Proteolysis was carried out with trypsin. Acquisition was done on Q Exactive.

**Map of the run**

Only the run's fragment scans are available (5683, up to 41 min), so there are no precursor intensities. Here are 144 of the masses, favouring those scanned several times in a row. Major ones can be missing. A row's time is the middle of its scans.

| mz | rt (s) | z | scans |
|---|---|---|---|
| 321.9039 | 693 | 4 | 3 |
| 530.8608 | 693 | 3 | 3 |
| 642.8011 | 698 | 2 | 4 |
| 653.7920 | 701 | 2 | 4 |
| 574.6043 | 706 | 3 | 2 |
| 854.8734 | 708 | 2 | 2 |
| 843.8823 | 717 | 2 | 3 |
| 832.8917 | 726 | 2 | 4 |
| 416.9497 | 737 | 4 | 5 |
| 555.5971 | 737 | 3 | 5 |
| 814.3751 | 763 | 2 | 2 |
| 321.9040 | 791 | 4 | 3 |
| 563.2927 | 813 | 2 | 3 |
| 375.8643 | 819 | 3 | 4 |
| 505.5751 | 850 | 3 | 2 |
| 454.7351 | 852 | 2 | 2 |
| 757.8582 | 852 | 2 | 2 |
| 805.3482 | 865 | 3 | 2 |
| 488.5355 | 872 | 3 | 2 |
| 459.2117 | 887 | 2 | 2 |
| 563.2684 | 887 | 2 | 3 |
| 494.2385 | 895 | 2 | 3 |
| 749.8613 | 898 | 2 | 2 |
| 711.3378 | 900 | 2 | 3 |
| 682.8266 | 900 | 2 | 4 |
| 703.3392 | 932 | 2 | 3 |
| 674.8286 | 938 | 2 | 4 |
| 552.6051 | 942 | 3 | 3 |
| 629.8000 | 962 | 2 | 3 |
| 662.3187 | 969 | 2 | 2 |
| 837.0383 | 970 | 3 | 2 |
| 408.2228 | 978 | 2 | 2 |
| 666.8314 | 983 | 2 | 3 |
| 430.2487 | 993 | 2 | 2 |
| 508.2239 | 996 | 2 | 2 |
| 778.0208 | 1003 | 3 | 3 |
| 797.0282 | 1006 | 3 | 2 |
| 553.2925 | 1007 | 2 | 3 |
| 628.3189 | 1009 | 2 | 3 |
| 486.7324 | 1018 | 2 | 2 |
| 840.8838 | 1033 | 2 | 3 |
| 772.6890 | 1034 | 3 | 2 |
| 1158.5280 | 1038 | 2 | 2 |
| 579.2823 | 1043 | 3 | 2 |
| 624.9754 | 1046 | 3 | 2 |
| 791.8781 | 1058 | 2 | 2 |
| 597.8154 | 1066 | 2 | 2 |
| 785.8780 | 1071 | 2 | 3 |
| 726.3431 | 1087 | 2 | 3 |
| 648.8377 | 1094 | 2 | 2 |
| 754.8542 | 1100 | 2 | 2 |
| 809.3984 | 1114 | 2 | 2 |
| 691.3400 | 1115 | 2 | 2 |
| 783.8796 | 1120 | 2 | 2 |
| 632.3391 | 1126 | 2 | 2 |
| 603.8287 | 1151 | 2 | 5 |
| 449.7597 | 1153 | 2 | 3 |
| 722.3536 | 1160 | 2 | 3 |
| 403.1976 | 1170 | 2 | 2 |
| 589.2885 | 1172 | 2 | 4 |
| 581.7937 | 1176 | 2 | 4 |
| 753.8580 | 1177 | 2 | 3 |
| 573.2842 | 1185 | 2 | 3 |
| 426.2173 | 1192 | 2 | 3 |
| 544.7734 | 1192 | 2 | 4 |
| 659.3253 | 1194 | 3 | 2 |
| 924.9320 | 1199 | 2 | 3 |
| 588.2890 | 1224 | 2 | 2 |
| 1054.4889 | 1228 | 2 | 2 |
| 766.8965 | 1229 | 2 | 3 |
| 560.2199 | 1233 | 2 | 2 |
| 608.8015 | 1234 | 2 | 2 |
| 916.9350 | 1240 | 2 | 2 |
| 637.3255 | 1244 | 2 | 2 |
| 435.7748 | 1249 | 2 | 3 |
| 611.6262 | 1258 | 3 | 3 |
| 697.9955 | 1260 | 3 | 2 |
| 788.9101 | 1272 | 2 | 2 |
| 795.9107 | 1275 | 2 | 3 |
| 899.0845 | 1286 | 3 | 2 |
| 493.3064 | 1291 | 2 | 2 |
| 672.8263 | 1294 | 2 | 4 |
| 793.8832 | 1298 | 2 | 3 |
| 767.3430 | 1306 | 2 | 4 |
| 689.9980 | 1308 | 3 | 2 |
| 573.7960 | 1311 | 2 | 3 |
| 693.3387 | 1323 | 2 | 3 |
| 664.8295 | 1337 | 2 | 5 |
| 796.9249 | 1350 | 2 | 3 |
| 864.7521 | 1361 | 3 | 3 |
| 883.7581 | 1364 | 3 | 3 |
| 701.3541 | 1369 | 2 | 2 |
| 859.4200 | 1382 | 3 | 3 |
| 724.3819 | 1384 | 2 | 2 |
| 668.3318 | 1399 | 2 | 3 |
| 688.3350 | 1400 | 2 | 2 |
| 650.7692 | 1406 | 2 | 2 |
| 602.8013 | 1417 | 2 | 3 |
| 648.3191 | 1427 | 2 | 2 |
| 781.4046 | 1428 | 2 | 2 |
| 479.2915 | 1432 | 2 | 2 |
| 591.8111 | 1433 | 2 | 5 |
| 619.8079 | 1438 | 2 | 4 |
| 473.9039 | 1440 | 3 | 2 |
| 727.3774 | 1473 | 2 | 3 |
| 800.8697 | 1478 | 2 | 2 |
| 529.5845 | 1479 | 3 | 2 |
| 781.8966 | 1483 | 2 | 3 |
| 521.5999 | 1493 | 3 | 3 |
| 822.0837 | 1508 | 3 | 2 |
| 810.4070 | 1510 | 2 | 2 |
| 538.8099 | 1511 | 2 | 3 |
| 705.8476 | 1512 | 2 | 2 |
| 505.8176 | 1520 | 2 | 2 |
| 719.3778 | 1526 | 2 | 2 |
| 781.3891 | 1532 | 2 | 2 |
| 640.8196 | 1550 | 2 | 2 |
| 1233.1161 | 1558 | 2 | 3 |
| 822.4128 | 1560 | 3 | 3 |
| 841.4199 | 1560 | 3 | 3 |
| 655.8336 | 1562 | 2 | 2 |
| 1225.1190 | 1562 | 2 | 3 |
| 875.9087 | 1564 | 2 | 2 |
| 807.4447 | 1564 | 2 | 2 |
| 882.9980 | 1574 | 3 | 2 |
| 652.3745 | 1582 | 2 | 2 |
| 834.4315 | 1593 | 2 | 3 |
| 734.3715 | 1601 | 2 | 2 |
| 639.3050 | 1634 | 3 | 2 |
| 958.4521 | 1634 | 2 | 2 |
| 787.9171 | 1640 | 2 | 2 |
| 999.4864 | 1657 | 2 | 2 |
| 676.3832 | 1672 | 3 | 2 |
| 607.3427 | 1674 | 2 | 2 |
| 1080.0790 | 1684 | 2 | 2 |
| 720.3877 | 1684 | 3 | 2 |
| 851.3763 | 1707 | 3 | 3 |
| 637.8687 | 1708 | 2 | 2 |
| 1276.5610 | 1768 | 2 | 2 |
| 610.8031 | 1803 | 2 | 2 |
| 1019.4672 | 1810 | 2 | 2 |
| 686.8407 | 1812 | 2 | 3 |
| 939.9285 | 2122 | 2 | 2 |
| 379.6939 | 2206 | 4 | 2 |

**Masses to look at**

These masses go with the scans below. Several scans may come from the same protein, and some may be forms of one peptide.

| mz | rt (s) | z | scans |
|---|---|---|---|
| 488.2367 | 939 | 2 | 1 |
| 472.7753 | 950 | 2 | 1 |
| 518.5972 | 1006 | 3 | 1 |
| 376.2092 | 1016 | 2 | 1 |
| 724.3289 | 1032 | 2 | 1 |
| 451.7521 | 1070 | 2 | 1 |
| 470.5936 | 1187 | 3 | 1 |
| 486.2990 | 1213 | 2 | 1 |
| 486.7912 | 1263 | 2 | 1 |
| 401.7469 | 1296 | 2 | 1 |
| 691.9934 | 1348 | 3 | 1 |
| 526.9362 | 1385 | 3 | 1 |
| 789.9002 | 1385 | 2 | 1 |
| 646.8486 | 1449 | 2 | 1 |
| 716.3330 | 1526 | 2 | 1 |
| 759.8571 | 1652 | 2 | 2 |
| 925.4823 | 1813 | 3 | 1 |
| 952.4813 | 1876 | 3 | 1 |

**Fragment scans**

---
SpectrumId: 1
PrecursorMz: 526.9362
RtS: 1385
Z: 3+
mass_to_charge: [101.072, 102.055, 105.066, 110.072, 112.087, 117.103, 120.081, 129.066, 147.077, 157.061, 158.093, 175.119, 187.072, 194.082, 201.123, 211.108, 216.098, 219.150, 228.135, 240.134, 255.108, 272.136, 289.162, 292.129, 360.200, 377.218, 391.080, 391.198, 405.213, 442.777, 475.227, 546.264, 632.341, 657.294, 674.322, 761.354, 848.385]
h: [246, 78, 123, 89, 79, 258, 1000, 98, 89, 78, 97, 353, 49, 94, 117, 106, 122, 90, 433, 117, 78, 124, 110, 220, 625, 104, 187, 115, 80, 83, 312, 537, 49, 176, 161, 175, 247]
Top hit: VQLSGFVSSQADANR (confidence 0.99)
Peaks accounted for: 175.119 -> y1, 289.162 -> y2, 360.200 -> y3, 475.227 -> y4, 546.264 -> y5, 674.322 -> y6, 761.354 -> y7, 848.385 -> y8, 228.135 -> b2, 632.341 -> b6, 158.093 -> y1-NH3, 272.136 -> y2-NH3, 657.294 -> y6-NH3, 211.108 -> b2-NH3, 187.072 -> internal AD, 201.123 -> internal LS, 216.098 -> internal SQ, 292.129 -> internal SGF, 391.198 -> internal SGFV, 405.213 -> internal LSGF, 101.072 -> Q immonium, 112.087 -> R-NH3 immonium, 120.081 -> F immonium

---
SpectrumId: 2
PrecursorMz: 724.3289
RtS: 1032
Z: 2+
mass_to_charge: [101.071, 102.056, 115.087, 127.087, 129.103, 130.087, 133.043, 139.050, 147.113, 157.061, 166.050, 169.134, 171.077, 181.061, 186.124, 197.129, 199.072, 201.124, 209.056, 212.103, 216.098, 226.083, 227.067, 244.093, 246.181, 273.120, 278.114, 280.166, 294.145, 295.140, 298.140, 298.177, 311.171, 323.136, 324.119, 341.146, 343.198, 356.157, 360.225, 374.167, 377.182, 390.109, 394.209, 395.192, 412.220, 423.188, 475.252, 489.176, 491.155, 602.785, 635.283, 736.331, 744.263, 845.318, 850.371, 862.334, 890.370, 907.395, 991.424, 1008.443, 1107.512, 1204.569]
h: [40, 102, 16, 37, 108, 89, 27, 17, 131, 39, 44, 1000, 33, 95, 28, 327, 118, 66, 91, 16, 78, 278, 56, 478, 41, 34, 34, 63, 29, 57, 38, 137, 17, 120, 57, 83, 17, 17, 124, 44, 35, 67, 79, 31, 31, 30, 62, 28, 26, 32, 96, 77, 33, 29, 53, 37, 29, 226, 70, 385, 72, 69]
Top hit: ENPVTGNTC(+57.02)DNVK (confidence 0.99)
Peaks accounted for: 147.113 -> y1, 246.181 -> y2, 360.225 -> y3, 475.252 -> y4, 635.283 -> y5, 736.331 -> y6, 850.371 -> y7, 907.395 -> y8, 1008.443 -> y9, 1107.512 -> y10, 1204.569 -> y11, 602.785 -> y11++, 244.093 -> b2, 341.146 -> b3, 129.103 -> y1-H2O, 130.087 -> y1-NH3, 343.198 -> y3-NH3, 890.370 -> y8-NH3, 991.424 -> y9-NH3, 226.083 -> b2-H2O, 227.067 -> b2-NH3, 323.136 -> b3-H2O, 324.119 -> b3-NH3, 423.188 -> b4-NH3, 102.056 -> a1, 216.098 -> a2, 169.134 -> internal PV-CO, 197.129 -> internal PV, 201.124 -> internal VT, 212.103 -> internal NP, 273.120 -> internal TGN, 280.166 -> internal PVT-H2O, 298.177 -> internal PVT, 311.171 -> internal NPV, 374.167 -> internal TGNT, 390.109 -> internal C(+57.02)DN, 412.220 -> internal NPVT, 489.176 -> internal C(+57.02)DNV, 491.155 -> internal NTC(+57.02)D, 133.043 -> C(cam) immonium

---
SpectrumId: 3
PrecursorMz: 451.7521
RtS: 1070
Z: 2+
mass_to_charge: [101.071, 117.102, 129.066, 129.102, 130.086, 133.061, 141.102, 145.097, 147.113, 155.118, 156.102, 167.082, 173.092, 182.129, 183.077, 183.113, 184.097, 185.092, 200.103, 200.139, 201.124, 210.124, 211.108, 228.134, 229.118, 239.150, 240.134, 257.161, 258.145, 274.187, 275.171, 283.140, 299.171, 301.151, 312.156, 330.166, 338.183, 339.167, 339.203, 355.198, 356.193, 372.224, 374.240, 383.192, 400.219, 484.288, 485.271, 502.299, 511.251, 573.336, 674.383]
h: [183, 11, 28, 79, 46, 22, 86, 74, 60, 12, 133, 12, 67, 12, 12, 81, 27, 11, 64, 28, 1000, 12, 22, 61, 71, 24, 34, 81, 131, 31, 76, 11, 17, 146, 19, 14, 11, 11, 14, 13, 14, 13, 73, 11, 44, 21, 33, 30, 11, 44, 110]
Top hit: DITAQVQK (confidence 0.99)
Peaks accounted for: 147.113 -> y1, 275.171 -> y2, 374.240 -> y3, 502.299 -> y4, 573.336 -> y5, 674.383 -> y6, 229.118 -> b2, 330.166 -> b3, 129.102 -> y1-H2O, 130.086 -> y1-NH3, 257.161 -> y2-H2O, 258.145 -> y2-NH3, 484.288 -> y4-H2O, 485.271 -> y4-NH3, 211.108 -> b2-H2O, 312.156 -> b3-H2O, 383.192 -> b4-H2O, 511.251 -> b5-H2O, 201.124 -> a2, 145.097 -> internal TA-CO, 173.092 -> internal TA, 200.103 -> internal AQ, 200.139 -> internal QV-CO, 228.134 -> internal QV, 283.140 -> internal TAQ-H2O, 299.171 -> internal AQV, 301.151 -> internal TAQ, 356.193 -> internal QVQ, 400.219 -> internal TAQV, 101.071 -> Q immonium

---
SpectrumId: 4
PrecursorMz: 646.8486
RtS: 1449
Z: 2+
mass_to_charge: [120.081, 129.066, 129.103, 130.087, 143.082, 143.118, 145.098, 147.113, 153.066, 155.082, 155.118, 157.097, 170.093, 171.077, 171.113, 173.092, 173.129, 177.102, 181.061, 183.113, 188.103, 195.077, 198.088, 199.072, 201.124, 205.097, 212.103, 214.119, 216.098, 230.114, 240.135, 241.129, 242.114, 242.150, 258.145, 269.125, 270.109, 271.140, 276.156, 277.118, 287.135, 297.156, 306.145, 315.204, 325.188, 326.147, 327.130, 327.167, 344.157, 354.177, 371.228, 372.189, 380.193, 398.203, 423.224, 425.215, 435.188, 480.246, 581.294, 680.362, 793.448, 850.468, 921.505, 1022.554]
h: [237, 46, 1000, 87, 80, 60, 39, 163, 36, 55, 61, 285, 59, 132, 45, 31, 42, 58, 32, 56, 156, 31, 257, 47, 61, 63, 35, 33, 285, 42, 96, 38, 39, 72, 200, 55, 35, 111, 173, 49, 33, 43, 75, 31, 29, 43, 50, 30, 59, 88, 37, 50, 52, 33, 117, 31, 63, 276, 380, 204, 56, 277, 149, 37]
Top hit: GVNTAGLVTGFEK (confidence 0.99)
Peaks accounted for: 147.113 -> y1, 276.156 -> y2, 423.224 -> y3, 480.246 -> y4, 581.294 -> y5, 680.362 -> y6, 793.448 -> y7, 850.468 -> y8, 921.505 -> y9, 1022.554 -> y10, 157.097 -> b2, 271.140 -> b3, 372.189 -> b4, 130.087 -> y1-NH3, 258.145 -> y2-H2O, 354.177 -> b4-H2O, 425.215 -> b5-H2O, 129.103 -> a2, 129.066 -> internal AG, 143.118 -> internal GL-CO, 145.098 -> internal TA-CO, 155.082 -> internal TA-H2O, 171.113 -> internal GL, 173.092 -> internal TA, 173.129 -> internal VT-CO, 177.102 -> internal GF-CO, 183.113 -> internal VT-H2O, 188.103 -> internal NT-CO, 198.088 -> internal NT-H2O, 201.124 -> internal VT, 205.097 -> internal GF, 212.103 -> internal TAG-H2O, 214.119 -> internal VN, 216.098 -> internal NT, 230.114 -> internal TAG, 242.150 -> internal AGL, 269.125 -> internal NTA-H2O, 277.118 -> internal FE, 287.135 -> internal NTA, 306.145 -> internal TGF, 344.157 -> internal NTAG, 371.228 -> internal GLVT, 435.188 -> internal TGFE, 120.081 -> F immonium

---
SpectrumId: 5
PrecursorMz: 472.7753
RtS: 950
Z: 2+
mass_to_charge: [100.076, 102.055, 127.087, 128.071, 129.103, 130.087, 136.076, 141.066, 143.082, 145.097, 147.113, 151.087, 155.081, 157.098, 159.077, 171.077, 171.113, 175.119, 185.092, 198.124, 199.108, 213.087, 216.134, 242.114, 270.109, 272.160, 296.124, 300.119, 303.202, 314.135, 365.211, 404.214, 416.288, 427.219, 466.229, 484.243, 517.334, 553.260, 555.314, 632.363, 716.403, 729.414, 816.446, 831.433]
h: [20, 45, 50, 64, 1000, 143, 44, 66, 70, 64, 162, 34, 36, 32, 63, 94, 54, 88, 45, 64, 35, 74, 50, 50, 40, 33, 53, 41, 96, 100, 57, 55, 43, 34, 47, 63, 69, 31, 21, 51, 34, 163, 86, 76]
Top hit: KSPDTLGVK (confidence 0.99)
Peaks accounted for: 147.113 -> y1, 303.202 -> y3, 416.288 -> y4, 517.334 -> y5, 632.363 -> y6, 729.414 -> y7, 365.211 -> y7++, 816.446 -> y8, 216.134 -> b2, 129.103 -> y1-H2O, 130.087 -> y1-NH3, 198.124 -> b2-H2O, 199.108 -> b2-NH3, 272.160 -> internal TLG, 296.124 -> internal PDT-H2O, 300.119 -> internal SPD, 314.135 -> internal PDT, 427.219 -> internal PDTL, 484.243 -> internal PDTLG

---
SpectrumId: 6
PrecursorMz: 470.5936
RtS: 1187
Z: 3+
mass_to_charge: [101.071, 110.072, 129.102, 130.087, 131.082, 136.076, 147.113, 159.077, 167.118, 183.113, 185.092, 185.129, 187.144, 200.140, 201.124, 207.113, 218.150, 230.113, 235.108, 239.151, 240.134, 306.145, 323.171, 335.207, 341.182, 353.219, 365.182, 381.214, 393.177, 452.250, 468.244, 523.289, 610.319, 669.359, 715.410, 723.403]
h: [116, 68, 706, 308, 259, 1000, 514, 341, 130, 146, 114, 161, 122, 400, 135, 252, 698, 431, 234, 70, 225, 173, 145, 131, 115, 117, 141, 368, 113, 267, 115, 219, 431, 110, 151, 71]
Top hit: QKLDTTLSAAYAK (confidence 0.99)
Peaks accounted for: 147.113 -> y1, 218.150 -> y2, 381.214 -> y3, 452.250 -> y4, 523.289 -> y5, 610.319 -> y6, 723.403 -> y7, 129.102 -> y1-H2O, 130.087 -> y1-NH3, 200.140 -> y2-H2O, 201.124 -> y2-NH3, 239.151 -> b2-H2O, 240.134 -> b2-NH3, 353.219 -> b3-NH3, 468.244 -> b4-NH3, 669.359 -> b6-H2O, 101.071 -> a1, 131.082 -> internal SA-CO, 159.077 -> internal SA, 207.113 -> internal AY-CO, 230.113 -> internal SAA, 235.108 -> internal AY, 306.145 -> internal AAY, 393.177 -> internal SAAY, 136.076 -> Y immonium

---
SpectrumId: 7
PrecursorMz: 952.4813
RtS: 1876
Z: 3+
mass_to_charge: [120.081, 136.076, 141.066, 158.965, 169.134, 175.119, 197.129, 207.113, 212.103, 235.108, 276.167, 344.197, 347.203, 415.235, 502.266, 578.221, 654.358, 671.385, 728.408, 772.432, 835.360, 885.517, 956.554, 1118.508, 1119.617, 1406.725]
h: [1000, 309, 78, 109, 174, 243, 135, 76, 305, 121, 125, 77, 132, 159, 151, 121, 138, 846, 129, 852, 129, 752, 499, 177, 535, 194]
Top hit: FSNNDTGVSPVFALGTEYAITPNIATR (confidence 0.99)
Peaks accounted for: 175.119 -> y1, 276.167 -> y2, 347.203 -> y3, 671.385 -> y6, 772.432 -> y7, 885.517 -> y8, 956.554 -> y9, 1119.617 -> y10, 1406.725 -> y13, 235.108 -> b2, 578.221 -> b5, 835.360 -> b8, 1118.508 -> b11, 654.358 -> y6-NH3, 207.113 -> a2, 169.134 -> internal PV-CO, 197.129 -> internal PV, 212.103 -> internal PN, 344.197 -> internal PVF, 415.235 -> internal PVFA, 120.081 -> F immonium, 136.076 -> Y immonium

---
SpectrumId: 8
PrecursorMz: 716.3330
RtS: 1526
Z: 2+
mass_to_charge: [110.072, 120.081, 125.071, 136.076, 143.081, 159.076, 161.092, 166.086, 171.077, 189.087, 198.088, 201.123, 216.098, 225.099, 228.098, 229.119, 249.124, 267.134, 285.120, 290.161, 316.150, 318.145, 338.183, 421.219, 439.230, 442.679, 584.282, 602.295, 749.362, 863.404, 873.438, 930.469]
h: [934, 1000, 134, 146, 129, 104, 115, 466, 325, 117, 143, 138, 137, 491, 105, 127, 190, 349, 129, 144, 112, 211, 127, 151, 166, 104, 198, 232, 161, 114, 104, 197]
Top hit: HSLTYFNTGGSTF (confidence 0.99)
Peaks accounted for: 166.086 -> y1, 267.134 -> y2, 225.099 -> b2, 338.183 -> b3, 439.230 -> b4, 602.295 -> b5, 749.362 -> b6, 863.404 -> b7, 249.124 -> y2-H2O, 421.219 -> b4-H2O, 584.282 -> b5-H2O, 159.076 -> internal TG, 161.092 -> internal ST-CO, 171.077 -> internal ST-H2O, 189.087 -> internal ST, 198.088 -> internal NT-H2O, 201.123 -> internal SL, 216.098 -> internal NT, 110.072 -> H immonium, 120.081 -> F immonium, 136.076 -> Y immonium

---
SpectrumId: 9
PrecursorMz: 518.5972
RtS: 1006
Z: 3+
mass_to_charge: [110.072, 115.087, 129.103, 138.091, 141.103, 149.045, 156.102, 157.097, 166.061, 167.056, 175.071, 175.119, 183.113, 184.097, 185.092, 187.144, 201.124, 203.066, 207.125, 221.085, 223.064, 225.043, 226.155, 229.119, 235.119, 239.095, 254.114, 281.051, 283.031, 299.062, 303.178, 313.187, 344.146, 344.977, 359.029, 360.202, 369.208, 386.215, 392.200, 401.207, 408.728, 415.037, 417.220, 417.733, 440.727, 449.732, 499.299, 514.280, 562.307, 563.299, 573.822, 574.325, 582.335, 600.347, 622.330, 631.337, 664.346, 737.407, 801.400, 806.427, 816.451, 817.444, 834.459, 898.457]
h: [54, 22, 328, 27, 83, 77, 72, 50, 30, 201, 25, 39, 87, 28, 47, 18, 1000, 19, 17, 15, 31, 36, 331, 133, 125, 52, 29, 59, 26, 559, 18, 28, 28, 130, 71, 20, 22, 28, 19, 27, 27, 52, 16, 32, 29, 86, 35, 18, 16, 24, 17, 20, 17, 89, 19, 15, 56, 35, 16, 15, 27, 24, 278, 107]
Top hit: DLDSPKPHTLM(+15.99)QR (confidence 0.99)
Peaks accounted for: 175.119 -> y1, 303.178 -> y2, 563.299 -> y4, 664.346 -> y5, 801.400 -> y6, 401.207 -> y6++, 898.457 -> y7, 449.732 -> y7++, 562.307 -> y9++, 229.119 -> b2, 344.146 -> b3, 386.215 -> y3-CH4SO, 499.299 -> y4-CH4SO, 600.347 -> y5-CH4SO, 737.407 -> y6-CH4SO, 369.208 -> y6-CH4SO++, 392.200 -> y6-H2O++, 834.459 -> y7-CH4SO, 417.733 -> y7-CH4SO++, 440.727 -> y7-H2O++, 201.124 -> a2, 313.187 -> internal SPK, 110.072 -> H immonium

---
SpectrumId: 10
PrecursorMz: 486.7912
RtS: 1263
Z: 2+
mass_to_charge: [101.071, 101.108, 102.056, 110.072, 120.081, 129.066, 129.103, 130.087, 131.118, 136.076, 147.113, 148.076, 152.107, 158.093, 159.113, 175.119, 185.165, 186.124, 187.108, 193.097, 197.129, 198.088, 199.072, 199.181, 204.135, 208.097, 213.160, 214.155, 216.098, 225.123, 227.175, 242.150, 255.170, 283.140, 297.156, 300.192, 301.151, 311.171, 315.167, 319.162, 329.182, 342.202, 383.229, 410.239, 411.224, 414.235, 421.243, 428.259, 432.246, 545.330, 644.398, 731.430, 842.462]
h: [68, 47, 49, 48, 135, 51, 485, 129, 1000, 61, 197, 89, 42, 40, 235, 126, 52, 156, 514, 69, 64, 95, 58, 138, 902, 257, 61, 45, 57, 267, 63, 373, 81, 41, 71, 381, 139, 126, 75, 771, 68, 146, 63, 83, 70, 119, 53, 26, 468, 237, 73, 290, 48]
Top hit: LQSVIIN(+0.98)GK (confidence 0.99)
Peaks accounted for: 147.113 -> y1, 204.135 -> y2, 319.162 -> y3, 432.246 -> y4, 545.330 -> y5, 644.398 -> y6, 731.430 -> y7, 242.150 -> b2, 329.182 -> b3, 129.103 -> y1-H2O, 130.087 -> y1-NH3, 186.124 -> y2-H2O, 187.108 -> y2-NH3, 301.151 -> y3-H2O, 414.235 -> y4-H2O, 842.462 -> y8-NH3, 421.243 -> y8-H2O++, 225.123 -> b2-NH3, 311.171 -> b3-H2O, 410.239 -> b4-H2O, 411.224 -> b4-NH3, 214.155 -> a2, 185.165 -> internal VI-CO, 198.088 -> internal QS-H2O, 199.181 -> internal II-CO, 213.160 -> internal VI, 216.098 -> internal QS, 227.175 -> internal II, 297.156 -> internal QSV-H2O, 300.192 -> internal SVI, 315.167 -> internal QSV, 342.202 -> internal IIN(+0.98), 101.071 -> Q immonium, 101.108 -> K immonium

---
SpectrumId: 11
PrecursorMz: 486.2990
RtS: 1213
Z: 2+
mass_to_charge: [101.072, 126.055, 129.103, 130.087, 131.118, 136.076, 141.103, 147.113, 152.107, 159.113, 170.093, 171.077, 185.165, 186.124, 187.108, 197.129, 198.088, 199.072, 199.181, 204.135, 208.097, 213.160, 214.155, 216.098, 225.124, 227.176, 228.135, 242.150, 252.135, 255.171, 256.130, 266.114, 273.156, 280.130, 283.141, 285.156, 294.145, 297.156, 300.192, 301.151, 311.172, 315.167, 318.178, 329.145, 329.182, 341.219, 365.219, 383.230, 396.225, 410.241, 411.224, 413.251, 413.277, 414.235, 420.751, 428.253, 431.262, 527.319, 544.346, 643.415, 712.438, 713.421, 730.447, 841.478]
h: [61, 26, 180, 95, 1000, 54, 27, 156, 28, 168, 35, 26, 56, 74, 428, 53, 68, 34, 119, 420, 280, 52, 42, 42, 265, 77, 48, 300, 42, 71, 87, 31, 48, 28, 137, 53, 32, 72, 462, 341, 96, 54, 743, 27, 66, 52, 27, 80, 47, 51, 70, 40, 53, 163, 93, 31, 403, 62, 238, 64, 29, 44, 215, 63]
Compared with scan 10, this peptide measures about 0.98 Da lighter. Recurring here: that scan's b2, b3, y1 and y2. Moved by the same mass: that scan's y3 to 318.178, y4 to 431.262, y5 to 544.346, y6 to 643.415, y7 to 730.447.
Top hit: LQSVIINGK (confidence 0.99)
Peaks accounted for: 147.113 -> y1, 204.135 -> y2, 318.178 -> y3, 431.262 -> y4, 544.346 -> y5, 643.415 -> y6, 730.447 -> y7, 242.150 -> b2, 329.182 -> b3, 428.253 -> b4, 129.103 -> y1-H2O, 130.087 -> y1-NH3, 186.124 -> y2-H2O, 187.108 -> y2-NH3, 301.151 -> y3-NH3, 413.251 -> y4-H2O, 414.235 -> y4-NH3, 527.319 -> y5-NH3, 712.438 -> y7-H2O, 713.421 -> y7-NH3, 841.478 -> y8-NH3, 420.751 -> y8-H2O++, 225.124 -> b2-NH3, 311.172 -> b3-H2O, 410.241 -> b4-H2O, 411.224 -> b4-NH3, 214.155 -> a2, 185.165 -> internal VI-CO, 198.088 -> internal QS-H2O, 199.181 -> internal II-CO, 213.160 -> internal VI, 216.098 -> internal QS, 227.176 -> internal II, 228.135 -> internal IN, 285.156 -> internal ING, 297.156 -> internal QSV-H2O, 300.192 -> internal SVI, 315.167 -> internal QSV, 341.219 -> internal IIN, 413.277 -> internal SVII, 101.072 -> Q immonium

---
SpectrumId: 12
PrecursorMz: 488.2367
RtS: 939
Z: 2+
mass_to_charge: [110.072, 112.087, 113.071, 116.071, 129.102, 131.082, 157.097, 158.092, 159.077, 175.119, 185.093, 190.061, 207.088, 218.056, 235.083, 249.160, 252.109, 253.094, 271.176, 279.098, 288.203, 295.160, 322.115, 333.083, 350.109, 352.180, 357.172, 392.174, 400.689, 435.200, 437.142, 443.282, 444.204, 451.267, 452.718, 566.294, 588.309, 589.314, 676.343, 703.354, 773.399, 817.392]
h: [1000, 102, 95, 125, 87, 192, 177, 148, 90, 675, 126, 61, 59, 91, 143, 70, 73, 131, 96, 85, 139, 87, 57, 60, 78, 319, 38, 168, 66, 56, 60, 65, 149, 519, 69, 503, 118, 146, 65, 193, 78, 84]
Top hit: ASNHDYLR (confidence 0.99)
Peaks accounted for: 175.119 -> y1, 288.203 -> y2, 451.267 -> y3, 566.294 -> y4, 703.354 -> y5, 352.180 -> y5++, 817.392 -> y6, 452.718 -> y7++, 159.077 -> b2, 158.092 -> y1-NH3, 271.176 -> y2-NH3, 400.689 -> y6-NH3++, 444.204 -> y7-NH3++, 131.082 -> a2, 252.109 -> internal NH, 253.094 -> internal HD, 279.098 -> internal DY, 110.072 -> H immonium, 112.087 -> R-NH3 immonium

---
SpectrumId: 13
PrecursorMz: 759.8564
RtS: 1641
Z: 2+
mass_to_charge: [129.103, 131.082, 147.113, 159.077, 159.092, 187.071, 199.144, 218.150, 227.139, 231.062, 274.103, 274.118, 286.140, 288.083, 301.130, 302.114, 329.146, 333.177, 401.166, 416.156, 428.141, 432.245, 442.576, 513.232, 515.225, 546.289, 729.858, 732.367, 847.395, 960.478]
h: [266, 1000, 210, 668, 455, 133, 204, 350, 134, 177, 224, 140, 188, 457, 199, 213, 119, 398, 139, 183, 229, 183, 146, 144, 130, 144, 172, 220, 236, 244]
Top hit: SADDGLIDWNVDAK (confidence 0.99)
Peaks accounted for: 147.113 -> y1, 218.150 -> y2, 333.177 -> y3, 432.245 -> y4, 546.289 -> y5, 732.367 -> y6, 847.395 -> y7, 960.478 -> y8, 159.077 -> b2, 274.103 -> b3, 129.103 -> y1-H2O, 428.141 -> b5-H2O, 131.082 -> a2, 187.071 -> internal AD, 231.062 -> internal DD, 274.118 -> internal DW-CO, 286.140 -> internal DGL, 288.083 -> internal DDG, 301.130 -> internal WN, 302.114 -> internal DW, 329.146 -> internal NVD, 401.166 -> internal DDGL, 416.156 -> internal DWN, 515.225 -> internal DWNV, 159.092 -> W immonium

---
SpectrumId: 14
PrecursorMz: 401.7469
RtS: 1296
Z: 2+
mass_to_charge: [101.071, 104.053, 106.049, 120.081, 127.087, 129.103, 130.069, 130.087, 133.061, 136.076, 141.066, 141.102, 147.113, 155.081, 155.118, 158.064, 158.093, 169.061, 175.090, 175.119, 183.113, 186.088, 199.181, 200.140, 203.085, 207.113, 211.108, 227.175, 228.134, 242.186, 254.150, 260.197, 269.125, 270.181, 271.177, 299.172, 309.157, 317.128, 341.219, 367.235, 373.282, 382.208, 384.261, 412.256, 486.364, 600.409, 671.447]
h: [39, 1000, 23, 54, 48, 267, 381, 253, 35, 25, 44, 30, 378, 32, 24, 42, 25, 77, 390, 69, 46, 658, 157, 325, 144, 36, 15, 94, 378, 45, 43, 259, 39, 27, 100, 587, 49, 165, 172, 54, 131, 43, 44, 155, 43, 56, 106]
Top hit: MANIIIK (confidence 0.99)
Peaks accounted for: 147.113 -> y1, 260.197 -> y2, 373.282 -> y3, 486.364 -> y4, 600.409 -> y5, 671.447 -> y6, 203.085 -> b2, 317.128 -> b3, 129.103 -> y1-H2O, 130.087 -> y1-NH3, 242.186 -> y2-H2O, 175.090 -> a2, 158.093 -> internal AN-CO, 186.088 -> internal AN, 199.181 -> internal II-CO, 200.140 -> internal NI-CO, 227.175 -> internal II, 228.134 -> internal NI, 299.172 -> internal ANI, 341.219 -> internal NII, 412.256 -> internal ANII, 104.053 -> M immonium

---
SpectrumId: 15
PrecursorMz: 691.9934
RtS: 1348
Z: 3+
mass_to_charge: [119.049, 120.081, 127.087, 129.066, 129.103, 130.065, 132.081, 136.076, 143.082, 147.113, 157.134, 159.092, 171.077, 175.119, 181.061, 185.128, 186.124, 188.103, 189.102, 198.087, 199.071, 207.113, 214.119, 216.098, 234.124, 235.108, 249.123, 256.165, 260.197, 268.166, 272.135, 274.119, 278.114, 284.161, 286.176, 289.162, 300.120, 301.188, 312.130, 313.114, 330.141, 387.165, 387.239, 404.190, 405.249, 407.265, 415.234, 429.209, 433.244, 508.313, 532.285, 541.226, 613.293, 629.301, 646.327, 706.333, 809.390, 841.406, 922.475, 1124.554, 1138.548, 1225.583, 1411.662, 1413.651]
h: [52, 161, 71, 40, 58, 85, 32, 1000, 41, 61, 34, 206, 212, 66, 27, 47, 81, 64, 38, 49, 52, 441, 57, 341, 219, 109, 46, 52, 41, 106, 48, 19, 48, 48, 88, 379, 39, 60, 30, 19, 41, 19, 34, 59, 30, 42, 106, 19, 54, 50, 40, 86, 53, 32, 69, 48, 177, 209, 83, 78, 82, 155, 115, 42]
Top hit: AYNTNVWSSEIYNKDNR (confidence 0.99)
Peaks accounted for: 175.119 -> y1, 289.162 -> y2, 404.190 -> y3, 532.285 -> y4, 646.327 -> y5, 809.390 -> y6, 922.475 -> y7, 1138.548 -> y9, 1225.583 -> y10, 613.293 -> y10++, 1411.662 -> y11, 706.333 -> y11++, 235.108 -> b2, 272.135 -> y2-NH3, 387.165 -> y3-NH3, 629.301 -> y5-NH3, 207.113 -> a2, 186.124 -> internal NV-CO, 188.103 -> internal NT-CO, 198.087 -> internal NT-H2O, 214.119 -> internal NV, 216.098 -> internal NT, 274.119 -> internal WS, 278.114 -> internal YN, 312.130 -> internal NTN-H2O, 330.141 -> internal NTN, 429.209 -> internal NTNV, 136.076 -> Y immonium, 159.092 -> W immonium

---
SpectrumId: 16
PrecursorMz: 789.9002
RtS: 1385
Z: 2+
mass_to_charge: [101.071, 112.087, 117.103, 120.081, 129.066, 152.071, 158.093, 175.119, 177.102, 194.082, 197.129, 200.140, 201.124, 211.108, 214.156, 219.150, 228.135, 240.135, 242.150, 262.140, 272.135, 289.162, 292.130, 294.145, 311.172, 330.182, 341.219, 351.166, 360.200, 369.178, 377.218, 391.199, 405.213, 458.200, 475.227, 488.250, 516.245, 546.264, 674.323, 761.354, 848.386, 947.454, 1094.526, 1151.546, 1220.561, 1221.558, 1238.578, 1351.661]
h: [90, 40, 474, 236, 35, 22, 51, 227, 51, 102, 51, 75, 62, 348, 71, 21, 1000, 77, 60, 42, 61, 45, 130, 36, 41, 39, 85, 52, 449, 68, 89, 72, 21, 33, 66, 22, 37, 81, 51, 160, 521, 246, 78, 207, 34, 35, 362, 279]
The same neutral mass as scan 1, in a different charge state and at about the same time. The peaks in common include that scan's y1, y2, y3, y4, y5, y6, y7 and y8.
Top hit: VQLSGFVSSQADANR (confidence 0.99)
Peaks accounted for: 175.119 -> y1, 289.162 -> y2, 360.200 -> y3, 475.227 -> y4, 546.264 -> y5, 674.323 -> y6, 761.354 -> y7, 848.386 -> y8, 947.454 -> y9, 1094.526 -> y10, 1151.546 -> y11, 1238.578 -> y12, 1351.661 -> y13, 228.135 -> b2, 341.219 -> b3, 158.093 -> y1-NH3, 272.135 -> y2-NH3, 458.200 -> y4-NH3, 1220.561 -> y12-H2O, 1221.558 -> y12-NH3, 211.108 -> b2-NH3, 200.140 -> a2, 201.124 -> internal LS, 214.156 -> internal QL-CO, 242.150 -> internal QL, 292.130 -> internal SGF, 391.199 -> internal SGFV, 405.213 -> internal LSGF, 101.071 -> Q immonium, 112.087 -> R-NH3 immonium, 120.081 -> F immonium

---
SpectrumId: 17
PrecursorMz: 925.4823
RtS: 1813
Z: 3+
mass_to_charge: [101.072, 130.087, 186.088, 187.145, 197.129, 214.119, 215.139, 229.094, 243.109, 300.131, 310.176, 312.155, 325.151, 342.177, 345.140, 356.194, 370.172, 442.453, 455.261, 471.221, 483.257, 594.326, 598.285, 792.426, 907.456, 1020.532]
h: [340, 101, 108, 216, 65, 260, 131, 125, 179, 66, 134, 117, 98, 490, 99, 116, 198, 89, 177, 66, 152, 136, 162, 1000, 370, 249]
Top hit: VNQLDTQLTLNNADTLIDPTGNLYK (confidence 0.90)
Peaks accounted for: 310.176 -> y2, 594.326 -> y5, 792.426 -> y7, 907.456 -> y8, 1020.532 -> y9, 214.119 -> b2, 342.177 -> b3, 455.261 -> b4, 130.087 -> y1-NH3, 325.151 -> b3-NH3, 186.088 -> internal NA, 187.145 -> internal LT-CO, 197.129 -> internal LT-H2O, 215.139 -> internal LT, 229.094 -> internal NN, 243.109 -> internal NQ, 300.131 -> internal NNA, 345.140 -> internal DTQ, 356.194 -> internal NQL, 370.172 -> internal PTGN, 471.221 -> internal NQLD, 483.257 -> internal PTGNL, 101.072 -> Q immonium

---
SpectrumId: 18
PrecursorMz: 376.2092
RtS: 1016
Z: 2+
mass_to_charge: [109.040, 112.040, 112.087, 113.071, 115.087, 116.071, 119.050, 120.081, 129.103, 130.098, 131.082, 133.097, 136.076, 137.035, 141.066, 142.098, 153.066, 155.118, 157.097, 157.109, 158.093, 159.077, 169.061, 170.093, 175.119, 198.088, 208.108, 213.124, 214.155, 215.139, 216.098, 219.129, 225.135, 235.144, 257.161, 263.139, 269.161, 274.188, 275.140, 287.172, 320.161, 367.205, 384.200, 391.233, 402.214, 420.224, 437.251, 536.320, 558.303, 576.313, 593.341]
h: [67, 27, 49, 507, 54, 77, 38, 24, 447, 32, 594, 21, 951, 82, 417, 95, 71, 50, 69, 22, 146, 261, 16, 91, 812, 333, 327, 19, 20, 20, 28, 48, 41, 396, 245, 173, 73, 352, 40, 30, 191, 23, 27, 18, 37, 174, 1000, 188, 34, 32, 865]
Top hit: GTGVYVR (confidence 0.99)
Peaks accounted for: 175.119 -> y1, 274.188 -> y2, 437.251 -> y3, 536.320 -> y4, 593.341 -> y5, 159.077 -> b2, 216.098 -> b3, 157.109 -> y1-H2O, 158.093 -> y1-NH3, 257.161 -> y2-NH3, 420.224 -> y3-NH3, 576.313 -> y5-NH3, 141.066 -> b2-H2O, 198.088 -> b3-H2O, 131.082 -> a2, 367.205 -> precursor-H2O++, 129.103 -> internal GV-CO, 157.097 -> internal GV, 235.144 -> internal VY-CO, 263.139 -> internal VY, 320.161 -> internal GVY, 112.087 -> R-NH3 immonium, 136.076 -> Y immonium

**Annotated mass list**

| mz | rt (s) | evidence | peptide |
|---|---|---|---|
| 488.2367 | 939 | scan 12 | ASNHDYLR |
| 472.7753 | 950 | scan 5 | KSPDTLGVK |
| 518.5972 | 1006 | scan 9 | DLDSPKPHTLM(+15.99)QR |
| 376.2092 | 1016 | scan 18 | GTGVYVR |
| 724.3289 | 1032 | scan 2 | ENPVTGNTC(+57.02)DNVK |
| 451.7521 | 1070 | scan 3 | DITAQVQK |
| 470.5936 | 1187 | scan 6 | QKLDTTLSAAYAK |
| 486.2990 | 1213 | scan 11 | LQSVIINGK |
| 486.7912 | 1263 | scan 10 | LQSVIIN(+0.98)GK |
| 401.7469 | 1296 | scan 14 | MANIIIK |
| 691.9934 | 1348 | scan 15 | AYNTNVWSSEIYNKDNR |
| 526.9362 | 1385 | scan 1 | VQLSGFVSSQADANR |
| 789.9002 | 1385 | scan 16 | VQLSGFVSSQADANR |
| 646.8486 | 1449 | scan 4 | GVNTAGLVTGFEK |
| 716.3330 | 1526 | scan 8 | HSLTYFNTGGSTF |
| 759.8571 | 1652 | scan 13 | SADDGLIDWNVDAK |
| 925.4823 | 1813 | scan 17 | VNQLDTQLTLNNADTLIDPTGNLYK |
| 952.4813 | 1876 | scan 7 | FSNNDTGVSPVFALGTEYAITPNIATR |